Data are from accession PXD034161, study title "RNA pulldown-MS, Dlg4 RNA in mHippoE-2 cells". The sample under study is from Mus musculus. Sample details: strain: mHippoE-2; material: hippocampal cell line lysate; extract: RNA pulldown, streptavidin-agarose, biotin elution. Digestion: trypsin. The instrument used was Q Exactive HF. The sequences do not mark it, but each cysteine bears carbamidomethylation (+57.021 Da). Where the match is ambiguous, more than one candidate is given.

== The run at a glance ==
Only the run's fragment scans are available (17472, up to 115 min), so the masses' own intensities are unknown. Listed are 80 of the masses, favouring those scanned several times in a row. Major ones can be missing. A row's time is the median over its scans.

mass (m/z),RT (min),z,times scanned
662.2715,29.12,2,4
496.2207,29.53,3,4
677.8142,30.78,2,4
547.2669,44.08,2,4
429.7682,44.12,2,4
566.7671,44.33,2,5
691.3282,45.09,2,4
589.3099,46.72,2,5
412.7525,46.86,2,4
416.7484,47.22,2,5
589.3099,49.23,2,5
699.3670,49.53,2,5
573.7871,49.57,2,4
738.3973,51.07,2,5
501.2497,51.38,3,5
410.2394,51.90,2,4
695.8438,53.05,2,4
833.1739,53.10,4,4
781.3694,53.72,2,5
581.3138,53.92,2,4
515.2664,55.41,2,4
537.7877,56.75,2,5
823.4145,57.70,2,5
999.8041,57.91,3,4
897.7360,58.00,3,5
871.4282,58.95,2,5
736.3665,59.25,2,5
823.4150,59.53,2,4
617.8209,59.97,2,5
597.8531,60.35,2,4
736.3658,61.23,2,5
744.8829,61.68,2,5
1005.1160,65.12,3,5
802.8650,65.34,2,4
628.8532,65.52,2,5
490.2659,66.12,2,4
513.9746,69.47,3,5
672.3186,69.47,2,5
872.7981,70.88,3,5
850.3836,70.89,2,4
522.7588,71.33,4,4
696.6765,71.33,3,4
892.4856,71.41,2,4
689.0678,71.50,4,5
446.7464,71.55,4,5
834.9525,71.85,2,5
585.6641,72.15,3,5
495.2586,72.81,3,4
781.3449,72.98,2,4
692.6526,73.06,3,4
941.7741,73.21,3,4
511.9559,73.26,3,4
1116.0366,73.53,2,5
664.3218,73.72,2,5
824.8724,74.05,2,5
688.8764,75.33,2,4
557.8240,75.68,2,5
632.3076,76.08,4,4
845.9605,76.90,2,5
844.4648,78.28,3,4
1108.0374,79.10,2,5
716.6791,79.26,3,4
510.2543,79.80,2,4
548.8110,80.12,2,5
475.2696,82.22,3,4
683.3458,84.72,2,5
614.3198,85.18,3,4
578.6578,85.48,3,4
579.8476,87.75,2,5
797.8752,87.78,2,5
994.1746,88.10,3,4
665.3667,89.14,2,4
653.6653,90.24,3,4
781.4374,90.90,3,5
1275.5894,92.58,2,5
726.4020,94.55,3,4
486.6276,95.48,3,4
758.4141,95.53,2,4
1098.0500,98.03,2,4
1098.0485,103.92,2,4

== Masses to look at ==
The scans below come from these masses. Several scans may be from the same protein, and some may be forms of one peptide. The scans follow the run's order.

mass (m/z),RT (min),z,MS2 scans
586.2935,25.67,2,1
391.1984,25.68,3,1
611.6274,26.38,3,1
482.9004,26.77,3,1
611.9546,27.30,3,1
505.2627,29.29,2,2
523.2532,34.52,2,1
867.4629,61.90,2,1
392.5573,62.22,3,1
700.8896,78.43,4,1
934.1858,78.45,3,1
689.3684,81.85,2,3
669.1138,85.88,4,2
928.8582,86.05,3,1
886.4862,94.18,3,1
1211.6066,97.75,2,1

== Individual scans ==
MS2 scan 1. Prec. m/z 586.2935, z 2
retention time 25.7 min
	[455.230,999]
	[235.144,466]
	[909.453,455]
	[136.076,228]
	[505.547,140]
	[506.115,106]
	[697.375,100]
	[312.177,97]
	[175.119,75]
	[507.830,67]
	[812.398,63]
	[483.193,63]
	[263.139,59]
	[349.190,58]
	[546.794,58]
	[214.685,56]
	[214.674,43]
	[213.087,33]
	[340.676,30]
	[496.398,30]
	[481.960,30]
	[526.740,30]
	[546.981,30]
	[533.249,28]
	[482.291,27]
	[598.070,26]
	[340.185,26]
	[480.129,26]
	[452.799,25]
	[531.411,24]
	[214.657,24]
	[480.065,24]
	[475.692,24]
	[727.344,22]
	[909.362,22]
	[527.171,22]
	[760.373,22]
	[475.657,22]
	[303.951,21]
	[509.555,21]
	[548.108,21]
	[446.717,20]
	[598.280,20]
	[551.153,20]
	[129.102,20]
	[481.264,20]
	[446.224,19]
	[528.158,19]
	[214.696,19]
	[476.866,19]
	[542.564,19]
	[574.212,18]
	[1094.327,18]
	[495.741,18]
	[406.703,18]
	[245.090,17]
Suggested sequence: YVPDQKEHR
Est. probability: 0.95
Could also be: nothing close
From: ATP-dependent DNA/RNA helicase DHX36 (Dhx36, Q8VHK9)
Ions assigned: 136.076 is Imm-Y; 175.119 is y1; 213.087 is internal PD; 235.144 is a2; 263.139 is b2; 312.177 is y2; 340.185 is y5-H2O++; 340.676 is y5-NH3++; 349.190 is y5++; 406.703 is y6++; 446.224 is y7-H2O++; 446.717 is y7-NH3++; 455.230 is y7++; 598.280 is internal PDQKE; 697.375 is y5; 812.398 is y6; 909.453 is y7

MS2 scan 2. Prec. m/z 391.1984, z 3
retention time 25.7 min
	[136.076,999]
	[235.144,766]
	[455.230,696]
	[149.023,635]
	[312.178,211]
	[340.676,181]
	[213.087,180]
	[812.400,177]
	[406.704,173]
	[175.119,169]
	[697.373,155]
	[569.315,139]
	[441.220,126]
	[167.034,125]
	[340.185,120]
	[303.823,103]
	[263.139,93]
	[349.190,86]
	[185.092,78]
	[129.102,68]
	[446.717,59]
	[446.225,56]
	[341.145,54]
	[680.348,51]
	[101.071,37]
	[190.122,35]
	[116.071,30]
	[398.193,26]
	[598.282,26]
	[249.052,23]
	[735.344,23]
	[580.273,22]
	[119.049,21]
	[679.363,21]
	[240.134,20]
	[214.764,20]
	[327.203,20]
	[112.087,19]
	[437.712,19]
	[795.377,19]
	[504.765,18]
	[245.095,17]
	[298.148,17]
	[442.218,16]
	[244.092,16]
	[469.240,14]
The same neutral mass as scan 1, at another charge and at about the same time. The peaks in common include that scan's b2, y1, y2, y5, y5++, y6, y6++ and y7++.
Suggested sequence: YVPDQKEHR
Est. probability: 0.99
Could also be: nothing close
From: ATP-dependent DNA/RNA helicase DHX36 (Dhx36, Q8VHK9)
Ions assigned: 101.071 is Imm-Q; 112.087 is Imm-R-NH3; 136.076 is Imm-Y; 175.119 is y1; 185.092 is internal PD-CO; 213.087 is internal PD; 235.144 is a2; 244.092 is internal DQ; 263.139 is b2; 303.823 is y7+++; 312.178 is y2; 340.185 is y5-H2O++; 340.676 is y5-NH3++; 341.145 is internal PDQ; 349.190 is y5++; 398.193 is y6-NH3++; 406.704 is y6++; 441.220 is y3; 446.225 is y7-H2O++; 446.717 is y7-NH3++; 455.230 is y7++; 469.240 is internal PDQK; 504.765 is y8++; 569.315 is y4; 598.282 is internal PDQKE; 679.363 is y5-H2O; 680.348 is y5-NH3; 697.373 is y5; 735.344 is internal PDQKEH; 795.377 is y6-NH3; 812.400 is y6

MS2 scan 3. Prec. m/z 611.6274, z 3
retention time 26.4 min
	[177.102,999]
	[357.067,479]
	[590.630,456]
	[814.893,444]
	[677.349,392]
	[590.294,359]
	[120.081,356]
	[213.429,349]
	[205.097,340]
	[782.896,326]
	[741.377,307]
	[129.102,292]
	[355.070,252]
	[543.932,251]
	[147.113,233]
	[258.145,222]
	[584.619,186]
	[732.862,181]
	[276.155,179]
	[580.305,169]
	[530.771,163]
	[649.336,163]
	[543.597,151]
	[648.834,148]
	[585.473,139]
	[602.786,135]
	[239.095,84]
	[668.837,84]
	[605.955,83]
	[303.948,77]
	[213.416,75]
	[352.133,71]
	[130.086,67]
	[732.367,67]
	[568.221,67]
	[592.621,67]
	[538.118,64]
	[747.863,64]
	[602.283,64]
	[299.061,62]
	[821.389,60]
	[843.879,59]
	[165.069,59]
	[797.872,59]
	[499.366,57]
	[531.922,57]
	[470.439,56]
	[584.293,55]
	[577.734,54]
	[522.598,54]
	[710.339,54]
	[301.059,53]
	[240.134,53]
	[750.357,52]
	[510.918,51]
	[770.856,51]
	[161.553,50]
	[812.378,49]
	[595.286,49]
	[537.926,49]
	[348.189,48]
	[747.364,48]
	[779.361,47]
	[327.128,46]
Suggested sequence: GFM(+15.99)QGHVNRQEKEEK
Est. probability: 0.99
Could also be: nothing close
From: ATP-dependent DNA/RNA helicase DHX36 (Dhx36, Q8VHK9)
Ions assigned: 120.081 is Imm-F; 129.102 is y1-H2O; 130.086 is y1-NH3; 147.113 is y1; 177.102 is a2; 205.097 is b2; 258.145 is y2-H2O; 276.155 is y2; 352.133 is b3; 530.771 is y8++; 543.597 is y13+++; 543.932 is y13+++ iso1; 580.305 is y9++; 590.294 is precursor-CH4SO+++; 590.630 is precursor-CH4SO+++ iso1; 592.621 is y14+++; 605.955 is precursor-NH3+++; 648.834 is y10++; 649.336 is y10++ iso1; 668.837 is y11-NH3++; 677.349 is y11++; 732.367 is y12-H2O++; 732.862 is y12-NH3++; 741.377 is y12++; 770.856 is b13-NH3++; 779.361 is b13++; 782.896 is y13-CH4SO++; 814.893 is y13++; 843.879 is b14++

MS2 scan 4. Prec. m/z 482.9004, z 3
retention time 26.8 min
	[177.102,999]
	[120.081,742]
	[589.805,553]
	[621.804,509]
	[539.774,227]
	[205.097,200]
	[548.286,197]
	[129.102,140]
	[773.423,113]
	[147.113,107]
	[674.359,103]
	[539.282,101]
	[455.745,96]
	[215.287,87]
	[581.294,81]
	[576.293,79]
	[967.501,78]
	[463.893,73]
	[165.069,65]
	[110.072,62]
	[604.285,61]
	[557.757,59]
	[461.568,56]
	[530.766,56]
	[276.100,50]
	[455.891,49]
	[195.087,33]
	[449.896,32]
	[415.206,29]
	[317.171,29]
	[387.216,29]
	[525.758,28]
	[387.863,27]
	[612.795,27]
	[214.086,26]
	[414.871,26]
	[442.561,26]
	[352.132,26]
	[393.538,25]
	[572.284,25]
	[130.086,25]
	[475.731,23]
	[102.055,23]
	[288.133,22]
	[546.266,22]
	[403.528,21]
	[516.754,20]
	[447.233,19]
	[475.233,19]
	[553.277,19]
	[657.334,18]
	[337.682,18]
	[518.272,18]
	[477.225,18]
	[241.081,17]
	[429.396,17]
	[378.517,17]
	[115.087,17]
Compared with scan 3, the neutral mass is about 386.18 Da lighter. Shared peaks include scan 3's b2, b3 and y1. Moved by the same mass, divided by the ion's charge: that scan's y8++ to 337.682 (y5++ here), y9++ to 387.216 (y6++ here), y10++ to 455.745 (y7++ here), y12++ to 548.286 (y9++ here), y13++ to 621.804 (y10++ here).
Suggested sequence: GFM(+15.99)QGHVNRQEK
Est. probability: 0.99
Could also be: nothing close
From: ATP-dependent DNA/RNA helicase DHX36 (Dhx36, Q8VHK9)
Ions assigned: 102.055 is Imm-E; 110.072 is Imm-H; 120.081 is Imm-F; 129.102 is y1-H2O; 130.086 is y1-NH3; 147.113 is y1; 177.102 is a2; 195.087 is internal GH; 205.097 is b2; 276.100 is internal M(+15.99)Q; 288.133 is b3-CH4SO; 337.682 is y5++; 352.132 is b3; 387.216 is y6++; 414.871 is y10+++; 415.206 is y10+++ iso1; 447.233 is y7-NH3++; 455.745 is y7++; 461.568 is precursor-CH4SO+++; 463.893 is y11+++; 477.225 is precursor-NH3+++; 539.282 is y9-H2O++; 539.774 is y9-NH3++; 548.286 is y9++; 589.805 is y10-CH4SO++; 612.795 is y10-H2O++; 621.804 is y10++; 657.334 is y5-NH3; 674.359 is y5; 773.423 is y6; 967.501 is y8

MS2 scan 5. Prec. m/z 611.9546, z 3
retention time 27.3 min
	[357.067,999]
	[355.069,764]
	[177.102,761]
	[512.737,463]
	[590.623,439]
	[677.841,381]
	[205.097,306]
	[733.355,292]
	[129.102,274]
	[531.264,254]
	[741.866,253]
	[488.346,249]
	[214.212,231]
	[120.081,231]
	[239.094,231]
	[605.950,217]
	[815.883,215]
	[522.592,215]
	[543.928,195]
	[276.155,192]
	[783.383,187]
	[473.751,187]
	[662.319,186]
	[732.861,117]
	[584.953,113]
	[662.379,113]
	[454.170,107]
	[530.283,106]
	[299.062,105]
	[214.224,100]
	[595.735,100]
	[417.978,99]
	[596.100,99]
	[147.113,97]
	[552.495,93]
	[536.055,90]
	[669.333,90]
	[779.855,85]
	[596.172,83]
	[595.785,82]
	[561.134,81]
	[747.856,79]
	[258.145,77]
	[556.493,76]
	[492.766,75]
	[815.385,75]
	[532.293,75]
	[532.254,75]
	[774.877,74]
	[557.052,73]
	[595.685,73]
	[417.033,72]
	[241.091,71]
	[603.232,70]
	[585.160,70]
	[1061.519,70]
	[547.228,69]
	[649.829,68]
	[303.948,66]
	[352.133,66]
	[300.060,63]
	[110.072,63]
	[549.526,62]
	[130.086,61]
Against scan 3, the neutral mass is about 0.98 Da heavier. The peaks in common include that scan's b2, b3, y1 and y2. Moved by the same mass, divided by the ion's charge: scan 3's b13++ to 779.855, y8++ to 531.264, y11++ to 677.841, y12++ to 741.866, y13++ to 815.385.
Suggested sequence: GFM(+15.99)QGHVN(+0.98)RQEKEEK
Est. probability: 0.95
Could also be: nothing close
From: ATP-dependent DNA/RNA helicase DHX36 (Dhx36, Q8VHK9)
Ions assigned: 110.072 is Imm-H; 120.081 is Imm-F; 129.102 is y1-H2O; 130.086 is y1-NH3; 147.113 is y1; 177.102 is a2; 205.097 is b2; 258.145 is y2-H2O; 276.155 is y2; 352.133 is b3; 473.751 is y7++; 531.264 is y8++; 543.928 is y13+++; 590.623 is precursor-CH4SO+++; 605.950 is precursor-H2O+++; 677.841 is y11++; 732.861 is y12-H2O++; 733.355 is y12-NH3++; 741.866 is y12++; 779.855 is b13++; 783.383 is y13-CH4SO++; 815.385 is y13++; 1061.519 is y8

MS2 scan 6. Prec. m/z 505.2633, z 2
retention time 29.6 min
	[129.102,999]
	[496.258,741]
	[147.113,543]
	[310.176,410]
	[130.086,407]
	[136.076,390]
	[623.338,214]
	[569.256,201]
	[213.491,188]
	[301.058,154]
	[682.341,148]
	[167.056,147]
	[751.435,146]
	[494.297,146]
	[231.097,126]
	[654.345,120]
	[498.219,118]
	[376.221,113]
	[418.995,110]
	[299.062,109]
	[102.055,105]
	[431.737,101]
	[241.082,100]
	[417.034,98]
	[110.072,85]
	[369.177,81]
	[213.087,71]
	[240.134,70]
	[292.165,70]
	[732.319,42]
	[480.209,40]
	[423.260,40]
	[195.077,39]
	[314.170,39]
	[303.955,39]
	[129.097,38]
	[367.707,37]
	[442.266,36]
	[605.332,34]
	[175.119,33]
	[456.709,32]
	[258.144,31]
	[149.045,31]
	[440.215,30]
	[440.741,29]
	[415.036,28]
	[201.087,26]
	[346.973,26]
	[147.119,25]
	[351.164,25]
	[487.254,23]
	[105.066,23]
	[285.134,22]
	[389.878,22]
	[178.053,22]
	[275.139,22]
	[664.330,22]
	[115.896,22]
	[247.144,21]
Suggested sequence: EEKEAIYK
Est. probability: 0.99
Could also be: nothing close
From: ATP-dependent DNA/RNA helicase DHX36 (Dhx36, Q8VHK9)
Ions assigned: 102.055 is a1; 129.102 is y1-H2O; 130.086 is y1-NH3; 136.076 is Imm-Y; 147.113 is y1; 201.087 is internal EA; 231.097 is a2; 240.134 is internal EK-H2O; 241.082 is b2-H2O; 258.144 is internal EK; 285.134 is b5-H2O++; 292.165 is y2-H2O; 310.176 is y2; 314.170 is internal EAI; 367.707 is y6-NH3++; 369.177 is b3-H2O; 376.221 is y6++; 423.260 is y3; 431.737 is y7-H2O++; 440.741 is y7++; 442.266 is internal KEAI; 494.297 is y4; 496.258 is precursor-H2O++; 498.219 is b4-H2O; 569.256 is b5-H2O; 605.332 is y5-H2O; 623.338 is y5; 682.341 is b6-H2O; 751.435 is y6

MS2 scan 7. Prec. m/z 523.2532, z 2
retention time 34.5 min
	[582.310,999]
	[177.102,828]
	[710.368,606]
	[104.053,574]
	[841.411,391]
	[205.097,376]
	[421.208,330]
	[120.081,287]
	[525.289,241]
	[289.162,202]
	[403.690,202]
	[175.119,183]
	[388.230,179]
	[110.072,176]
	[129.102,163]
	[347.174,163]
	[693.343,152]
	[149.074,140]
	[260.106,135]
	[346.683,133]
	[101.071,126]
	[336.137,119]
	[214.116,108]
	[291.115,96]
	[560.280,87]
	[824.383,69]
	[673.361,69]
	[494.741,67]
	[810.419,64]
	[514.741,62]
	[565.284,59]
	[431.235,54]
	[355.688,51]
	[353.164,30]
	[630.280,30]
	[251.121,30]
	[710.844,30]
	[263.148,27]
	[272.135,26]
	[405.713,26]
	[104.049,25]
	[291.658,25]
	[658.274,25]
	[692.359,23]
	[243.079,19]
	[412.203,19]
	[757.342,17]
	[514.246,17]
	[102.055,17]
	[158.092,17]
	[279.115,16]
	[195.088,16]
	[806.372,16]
Suggested sequence: GFMQGHVNR
Est. probability: 0.99
Could also be: nothing close
From: ATP-dependent DNA/RNA helicase DHX36 (Dhx36, Q8VHK9)
Ions assigned: 101.071 is Imm-Q; 104.053 is Imm-M; 110.072 is Imm-H; 120.081 is Imm-F; 158.092 is y1-NH3; 175.119 is y1; 177.102 is a2; 195.088 is internal GH; 205.097 is b2; 251.121 is internal FM-CO; 260.106 is internal MQ; 263.148 is y4++; 272.135 is y2-NH3; 279.115 is internal FM; 289.162 is y2; 291.658 is y5++; 336.137 is b3; 347.174 is y6-NH3++; 355.688 is y6++; 388.230 is y3; 421.208 is y7++; 494.741 is y8++; 514.246 is precursor-H2O++; 514.741 is precursor-NH3++; 525.289 is y4; 565.284 is y5-NH3; 582.310 is y5; 630.280 is a6; 658.274 is b6; 693.343 is y6-NH3; 710.368 is y6; 757.342 is b7; 824.383 is y7-NH3; 841.411 is y7
Likely interfering peptide: KQEELQHLEQQR/3 at m/z 522.61, with 431.235 is y3; 560.280 is y4; 673.361 is y5; 810.419 is y6

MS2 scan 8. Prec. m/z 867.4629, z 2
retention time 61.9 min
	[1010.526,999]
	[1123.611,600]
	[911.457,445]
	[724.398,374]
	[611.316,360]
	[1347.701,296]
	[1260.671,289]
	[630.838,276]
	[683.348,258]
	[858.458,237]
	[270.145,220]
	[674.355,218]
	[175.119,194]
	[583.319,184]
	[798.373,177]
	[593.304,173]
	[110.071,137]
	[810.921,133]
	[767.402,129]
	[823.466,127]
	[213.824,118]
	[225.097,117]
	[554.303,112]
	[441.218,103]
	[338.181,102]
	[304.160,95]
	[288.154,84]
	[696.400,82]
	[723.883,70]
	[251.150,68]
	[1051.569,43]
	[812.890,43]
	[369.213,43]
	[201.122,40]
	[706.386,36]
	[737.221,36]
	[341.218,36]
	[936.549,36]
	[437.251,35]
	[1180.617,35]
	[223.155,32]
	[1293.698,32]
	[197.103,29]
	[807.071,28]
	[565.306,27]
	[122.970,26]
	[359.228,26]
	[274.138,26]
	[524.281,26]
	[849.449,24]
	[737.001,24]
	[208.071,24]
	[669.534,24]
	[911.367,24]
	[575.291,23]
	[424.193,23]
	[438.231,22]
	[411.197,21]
Suggested sequence: LSSVSHIVLDEIHER
Est. probability: 0.99
Could also be: nothing close
From: ATP-dependent DNA/RNA helicase DHX36 (Dhx36, Q8VHK9)
Ions assigned: 110.071 is Imm-H; 175.119 is y1; 197.103 is internal SH-CO; 201.122 is b2; 223.155 is internal HI-CO; 225.097 is internal SH; 251.150 is internal HI; 270.145 is b3-H2O; 274.138 is internal SSV; 288.154 is b3; 304.160 is y2; 338.181 is internal SHI; 369.213 is b4-H2O; 411.197 is internal SVSH; 424.193 is y3-NH3; 437.251 is internal VSHI; 441.218 is y3; 554.303 is y4; 583.319 is a6; 593.304 is b6-H2O; 611.316 is b6; 630.838 is y10++; 674.355 is y11++; 683.348 is y5; 696.400 is a7; 706.386 is b7-H2O; 723.883 is y12++; 724.398 is b7; 767.402 is y13++; 798.373 is y6; 810.921 is y14++; 823.466 is b8; 858.458 is precursor-H2O++; 911.457 is y7; 936.549 is b9; 1010.526 is y8; 1051.569 is b10; 1123.611 is y9; 1180.617 is b11; 1260.671 is y10; 1293.698 is b12; 1347.701 is y11

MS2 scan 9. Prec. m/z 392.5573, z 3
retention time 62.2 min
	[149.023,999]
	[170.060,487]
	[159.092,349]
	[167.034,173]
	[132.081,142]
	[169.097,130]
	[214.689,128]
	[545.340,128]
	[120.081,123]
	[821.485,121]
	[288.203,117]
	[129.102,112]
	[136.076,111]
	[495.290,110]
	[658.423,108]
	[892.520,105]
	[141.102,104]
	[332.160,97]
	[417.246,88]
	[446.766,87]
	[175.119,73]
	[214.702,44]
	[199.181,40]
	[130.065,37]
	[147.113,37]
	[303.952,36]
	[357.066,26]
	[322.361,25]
Suggested sequence: WPAYIKELR
Est. probability: 0.99
Could also be: nothing close
From: ATP-dependent DNA/RNA helicase DHX36 (Dhx36, Q8VHK9)
Ions assigned: 136.076 is Imm-Y; 159.092 is Imm-W; 175.119 is y1; 288.203 is y2; 332.160 is internal PAY; 417.246 is y3; 446.766 is y7++; 495.290 is y8++; 545.340 is y4; 658.423 is y5; 821.485 is y6; 892.520 is y7

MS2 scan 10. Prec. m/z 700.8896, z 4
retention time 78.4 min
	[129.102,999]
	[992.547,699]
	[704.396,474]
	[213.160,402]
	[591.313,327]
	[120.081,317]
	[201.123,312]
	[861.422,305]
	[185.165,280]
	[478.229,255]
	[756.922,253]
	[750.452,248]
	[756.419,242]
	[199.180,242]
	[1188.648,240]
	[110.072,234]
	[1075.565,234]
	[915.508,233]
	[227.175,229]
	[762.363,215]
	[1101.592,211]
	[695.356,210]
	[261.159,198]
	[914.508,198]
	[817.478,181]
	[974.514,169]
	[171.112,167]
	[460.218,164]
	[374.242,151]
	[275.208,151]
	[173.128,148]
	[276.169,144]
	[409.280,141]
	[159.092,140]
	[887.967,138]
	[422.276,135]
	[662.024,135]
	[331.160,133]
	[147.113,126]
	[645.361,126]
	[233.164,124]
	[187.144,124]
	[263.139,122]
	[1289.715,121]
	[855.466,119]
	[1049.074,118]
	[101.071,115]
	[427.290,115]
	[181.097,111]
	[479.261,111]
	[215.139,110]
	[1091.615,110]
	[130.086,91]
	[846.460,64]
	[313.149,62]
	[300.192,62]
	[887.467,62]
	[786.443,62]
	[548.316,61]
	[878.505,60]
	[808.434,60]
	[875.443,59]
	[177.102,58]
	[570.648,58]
Suggested sequence: SDKFLIIPLHSLM(+15.99)PTVNQTQVFKK
Est. probability: 0.99
Could also be: nothing close
From: ATP-dependent DNA/RNA helicase DHX36 (Dhx36, Q8VHK9)
Ions assigned: 101.071 is Imm-Q; 110.072 is Imm-H; 120.081 is Imm-F; 129.102 is y1-H2O; 130.086 is y1-NH3; 147.113 is y1; 275.208 is y2; 313.149 is b3-H2O; 331.160 is b3; 374.242 is internal FLI; 422.276 is y3; 460.218 is b4-H2O; 478.229 is b4; 548.316 is internal PLHSL; 570.648 is b15+++; 591.313 is b5; 645.361 is y11++; 662.024 is y17+++; 695.356 is internal PLHSLM(+15.99); 704.396 is b6; 750.452 is y6; 756.419 is b13++; 756.922 is b13++ iso1; 817.478 is b7; 846.460 is b15-H2O++; 855.466 is b15++; 878.505 is y7; 887.467 is y15++; 992.547 is y8; 1049.074 is y18++; 1091.615 is y9; 1289.715 is y11

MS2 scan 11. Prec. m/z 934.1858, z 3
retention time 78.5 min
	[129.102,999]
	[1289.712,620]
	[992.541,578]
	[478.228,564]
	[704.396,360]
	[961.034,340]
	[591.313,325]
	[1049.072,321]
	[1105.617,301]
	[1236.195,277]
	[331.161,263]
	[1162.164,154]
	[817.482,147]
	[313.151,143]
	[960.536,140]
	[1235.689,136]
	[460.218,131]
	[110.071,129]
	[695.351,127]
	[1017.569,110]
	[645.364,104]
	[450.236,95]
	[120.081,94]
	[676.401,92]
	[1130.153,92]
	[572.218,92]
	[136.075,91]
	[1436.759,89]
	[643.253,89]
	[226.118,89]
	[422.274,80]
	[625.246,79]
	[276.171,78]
Same neutral mass as scan 10, in a different charge state and at about the same time. Recurring here: that scan's b5, b6, b7, y3, y8, y11, y11++ and y18++.
Suggested sequence: SDKFLIIPLHSLM(+15.99)PTVNQTQVFKK
Est. probability: 0.90
Could also be: nothing close
From: ATP-dependent DNA/RNA helicase DHX36 (Dhx36, Q8VHK9)
Ions assigned: 110.071 is Imm-H; 120.081 is Imm-F; 129.102 is y1-H2O; 276.171 is internal KF; 313.151 is b3-H2O; 331.161 is b3; 422.274 is y3; 450.236 is a4; 460.218 is b4-H2O; 478.228 is b4; 591.313 is b5; 645.364 is y11++; 676.401 is a6; 695.351 is internal PLHSLM(+15.99); 704.396 is b6; 817.482 is b7; 992.541 is y8; 1049.072 is y18++; 1105.617 is y19++; 1162.164 is y20++; 1235.689 is y21++; 1236.195 is y21++ iso1; 1289.712 is y11; 1436.759 is y12

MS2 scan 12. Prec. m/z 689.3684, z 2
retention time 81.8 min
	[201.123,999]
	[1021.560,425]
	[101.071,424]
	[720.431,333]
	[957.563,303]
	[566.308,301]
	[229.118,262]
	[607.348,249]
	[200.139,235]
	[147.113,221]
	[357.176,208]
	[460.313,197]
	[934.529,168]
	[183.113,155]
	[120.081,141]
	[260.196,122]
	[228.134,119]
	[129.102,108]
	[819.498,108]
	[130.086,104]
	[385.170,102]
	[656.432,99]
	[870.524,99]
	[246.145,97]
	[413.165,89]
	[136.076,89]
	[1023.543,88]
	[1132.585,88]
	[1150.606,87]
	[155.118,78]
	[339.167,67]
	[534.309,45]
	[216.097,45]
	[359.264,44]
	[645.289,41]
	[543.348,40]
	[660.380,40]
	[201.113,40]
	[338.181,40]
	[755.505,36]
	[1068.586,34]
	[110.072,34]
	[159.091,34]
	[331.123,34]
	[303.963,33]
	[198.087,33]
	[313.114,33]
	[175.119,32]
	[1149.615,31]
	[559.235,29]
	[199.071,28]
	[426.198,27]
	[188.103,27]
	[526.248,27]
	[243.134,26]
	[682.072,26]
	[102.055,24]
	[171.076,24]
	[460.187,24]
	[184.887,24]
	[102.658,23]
Suggested sequence: N(+0.98)LQSDVLM(+15.99)TVIK
Est. probability: 0.95
Could also be: nothing close
From: ATP-dependent DNA/RNA helicase DHX36 (Dhx36, Q8VHK9)
Ions assigned: 101.071 is Imm-Q; 129.102 is y1-H2O; 130.086 is y1-NH3; 147.113 is y1; 188.103 is internal QS-CO; 198.087 is internal QS-H2O; 201.123 is a2; 216.097 is internal QS; 229.118 is b2; 260.196 is y2; 313.114 is internal QSD-H2O; 331.123 is internal QSD; 339.167 is b3-H2O; 357.176 is b3; 359.264 is y3; 426.198 is b4-H2O; 460.313 is y4; 543.348 is y5-CH4SO; 559.235 is b5; 566.308 is y10-H2O++; 607.348 is y5; 656.432 is y6-CH4SO; 720.431 is y6; 755.505 is y7-CH4SO; 819.498 is y7; 870.524 is y8-CH4SO; 934.529 is y8; 957.563 is y9-CH4SO; 1021.560 is y9; 1132.585 is y10-NH3; 1149.615 is y10

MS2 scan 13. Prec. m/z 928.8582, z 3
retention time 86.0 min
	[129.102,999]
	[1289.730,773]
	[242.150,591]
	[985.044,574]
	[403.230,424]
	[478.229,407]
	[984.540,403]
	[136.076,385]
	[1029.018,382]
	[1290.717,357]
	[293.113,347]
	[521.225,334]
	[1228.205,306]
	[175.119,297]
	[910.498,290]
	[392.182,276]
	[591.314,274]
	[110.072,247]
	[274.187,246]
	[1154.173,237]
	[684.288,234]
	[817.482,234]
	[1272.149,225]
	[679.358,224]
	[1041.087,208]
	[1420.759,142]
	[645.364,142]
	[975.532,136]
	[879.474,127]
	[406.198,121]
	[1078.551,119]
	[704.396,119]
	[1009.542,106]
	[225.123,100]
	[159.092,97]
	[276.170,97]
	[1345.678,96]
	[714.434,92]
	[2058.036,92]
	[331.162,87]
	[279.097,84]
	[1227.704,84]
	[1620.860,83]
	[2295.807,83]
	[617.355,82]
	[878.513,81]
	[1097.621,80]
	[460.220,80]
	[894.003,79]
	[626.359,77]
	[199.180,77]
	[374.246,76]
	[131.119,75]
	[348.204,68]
Relative to scan 10, the neutral mass is about 15.98 Da lighter. Shared peaks include that scan's b3, b4, b5, b6, b7, y7, y11 and y11++. Moved by the same mass, divided by the ion's charge: that scan's y15++ to 879.474, y18++ to 1041.087.
Suggested sequence: SDKFLIIPLHSLMPTVNQTQVFKK
Est. probability: 0.90
Could also be: nothing close
From: ATP-dependent DNA/RNA helicase DHX36 (Dhx36, Q8VHK9)
Ions assigned: 110.072 is Imm-H; 129.102 is y1-H2O; 331.162 is b3; 348.204 is internal PLH; 374.246 is internal FLI; 460.220 is b4-H2O; 478.229 is b4; 591.314 is b5; 617.355 is b11-H2O++; 626.359 is b11++; 645.364 is y11++; 679.358 is internal PLHSLM; 704.396 is b6; 817.482 is b7; 878.513 is y7; 879.474 is y15++; 975.532 is y8-NH3; 984.540 is y17++; 985.044 is y17++ iso1; 1009.542 is b18-NH3++; 1041.087 is y18++; 1097.621 is y19++; 1154.173 is y20++; 1227.704 is y21++; 1289.730 is y11; 1420.759 is y12; 1620.860 is y14

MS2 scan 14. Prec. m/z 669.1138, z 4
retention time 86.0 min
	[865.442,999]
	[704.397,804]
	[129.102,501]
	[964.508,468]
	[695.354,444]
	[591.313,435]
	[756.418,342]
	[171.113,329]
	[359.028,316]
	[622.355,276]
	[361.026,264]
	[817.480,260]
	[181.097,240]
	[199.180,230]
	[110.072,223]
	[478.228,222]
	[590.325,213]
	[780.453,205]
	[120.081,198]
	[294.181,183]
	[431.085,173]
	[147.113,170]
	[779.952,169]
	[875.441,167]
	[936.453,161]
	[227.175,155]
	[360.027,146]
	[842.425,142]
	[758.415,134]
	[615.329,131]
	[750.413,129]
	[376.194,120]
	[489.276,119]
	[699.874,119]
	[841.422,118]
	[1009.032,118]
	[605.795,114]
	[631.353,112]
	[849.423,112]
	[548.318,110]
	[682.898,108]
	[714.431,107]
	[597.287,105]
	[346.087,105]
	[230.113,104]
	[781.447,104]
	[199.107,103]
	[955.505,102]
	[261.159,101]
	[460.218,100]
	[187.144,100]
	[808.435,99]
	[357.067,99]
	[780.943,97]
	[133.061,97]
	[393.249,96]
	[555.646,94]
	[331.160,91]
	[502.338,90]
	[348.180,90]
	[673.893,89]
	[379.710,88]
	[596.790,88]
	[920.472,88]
Compared with scan 10, the neutral mass is about 127.10 Da lighter. Shared peaks include scan 10's b3, b4, b5, b6, b7, b13++ and y1. Moved by the same mass: scan 10's y8 to 865.442 (y7 here), y9 to 964.508 (y8 here).
Suggested sequence: SDKFLIIPLHSLM(+15.99)PTVN(+0.98)QTQVFK
Est. probability: 0.98
Could also be: nothing close
From: ATP-dependent DNA/RNA helicase DHX36 (Dhx36, Q8VHK9)
Ions assigned: 110.072 is Imm-H; 120.081 is Imm-F; 129.102 is y1-H2O; 147.113 is y1; 171.113 is internal PT-CO; 181.097 is internal PT-H2O; 199.107 is internal PT; 199.180 is internal LI-CO; 227.175 is internal LI; 230.113 is internal QT; 261.159 is y4++; 294.181 is y2; 331.160 is b3; 393.249 is y3; 460.218 is b4-H2O; 478.228 is b4; 502.338 is internal KFLI; 548.318 is internal PLHSL; 591.313 is b5; 622.355 is y5; 673.893 is b12-H2O++; 682.898 is b12++; 695.354 is internal PLHSLM(+15.99); 704.397 is b6; 750.413 is y6; 756.418 is b13++; 817.480 is b7; 865.442 is y7; 920.472 is y16-NH3++; 964.508 is y8

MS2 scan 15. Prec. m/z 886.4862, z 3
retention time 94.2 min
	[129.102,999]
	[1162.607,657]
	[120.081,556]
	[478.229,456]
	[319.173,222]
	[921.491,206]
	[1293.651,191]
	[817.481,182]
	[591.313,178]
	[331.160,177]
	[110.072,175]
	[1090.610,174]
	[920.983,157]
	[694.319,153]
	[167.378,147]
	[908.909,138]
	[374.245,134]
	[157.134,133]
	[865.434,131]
Relative to scan 14, this peptide measures about 15.99 Da lighter. Recurring here: scan 14's b3, b4, b5, b7 and y7.
Suggested sequence: SDKFLIIPLHSLMPTVN(+0.98)QTQVFK
Est. probability: 0.50
Could also be: SDKFLIIPLHSLMPTVNQTQ(+0.98)VFK (prob. 0.20); SDKFLIIPLHSLMPTVNQ(+0.98)TQVFK (prob. 0.15); something else (prob. 0.15)
From: ATP-dependent DNA/RNA helicase DHX36 (Dhx36, Q8VHK9)
Ions assigned under the best match: 110.072 is Imm-H; 120.081 is Imm-F; 129.102 is y1-H2O; 331.160 is b3; 374.245 is internal FLI; 478.229 is b4; 591.313 is b5; 817.481 is b7; 865.434 is y7; 920.983 is y16++; 921.491 is y16++ iso1; 1090.610 is y19++; 1162.607 is y10; 1293.651 is y11

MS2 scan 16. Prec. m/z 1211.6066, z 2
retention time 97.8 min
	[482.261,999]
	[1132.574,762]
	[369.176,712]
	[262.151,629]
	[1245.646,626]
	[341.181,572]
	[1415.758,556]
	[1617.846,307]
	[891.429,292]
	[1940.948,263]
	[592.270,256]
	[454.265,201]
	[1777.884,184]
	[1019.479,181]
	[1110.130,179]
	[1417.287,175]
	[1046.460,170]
Suggested sequence: (-17.03)-QGSILYCTTGIILQWLQSDSR
Est. probability: 0.99
Could also be: nothing close
From: ATP-dependent DNA/RNA helicase DHX36 (Dhx36, Q8VHK9)
Ions assigned: 262.151 is y2; 341.181 is a4; 369.176 is b4; 454.265 is a5; 482.261 is b5; 592.270 is y5; 891.429 is y7; 1019.479 is y8; 1046.460 is b10-H2O; 1132.574 is y9; 1245.646 is y10; 1415.758 is y12; 1617.846 is y14; 1777.884 is y15; 1940.948 is y16

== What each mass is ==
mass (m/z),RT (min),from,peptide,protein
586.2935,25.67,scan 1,YVPDQKEHR,Dhx36
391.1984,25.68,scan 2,YVPDQKEHR,Dhx36
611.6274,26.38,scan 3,GFM(+15.99)QGHVNRQEKEEK,Dhx36
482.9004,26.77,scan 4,GFM(+15.99)QGHVNRQEK,Dhx36
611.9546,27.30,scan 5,GFM(+15.99)QGHVN(+0.98)RQEKEEK,Dhx36
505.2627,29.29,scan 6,EEKEAIYK,Dhx36
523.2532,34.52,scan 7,GFMQGHVNR,Dhx36
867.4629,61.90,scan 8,LSSVSHIVLDEIHER,Dhx36
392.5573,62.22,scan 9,WPAYIKELR,Dhx36
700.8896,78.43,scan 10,SDKFLIIPLHSLM(+15.99)PTVNQTQVFKK,Dhx36
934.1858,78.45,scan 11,SDKFLIIPLHSLM(+15.99)PTVNQTQVFKK,Dhx36
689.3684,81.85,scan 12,N(+0.98)LQSDVLM(+15.99)TVIK,Dhx36
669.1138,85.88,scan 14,SDKFLIIPLHSLM(+15.99)PTVN(+0.98)QTQVFK,Dhx36
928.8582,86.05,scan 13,SDKFLIIPLHSLMPTVNQTQVFKK,Dhx36
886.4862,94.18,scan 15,SDKFLIIPLHSLMPTVN(+0.98)QTQVFK (site uncertain),Dhx36
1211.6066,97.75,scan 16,(-17.03)-QGSILYCTTGIILQWLQSDSR,Dhx36

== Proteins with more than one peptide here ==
- Scans 1, 2, 3, 4, 5, 6, 7, 8, 9, 10, 11, 12, 13, 14, 15 and 16: 11 peptides of ATP-dependent DNA/RNA helicase DHX36 (Dhx36, Q8VHK9). These scans cover residues 297-344, 400-408, 414-433, 436-444 and 509-532 of its 1001 residues.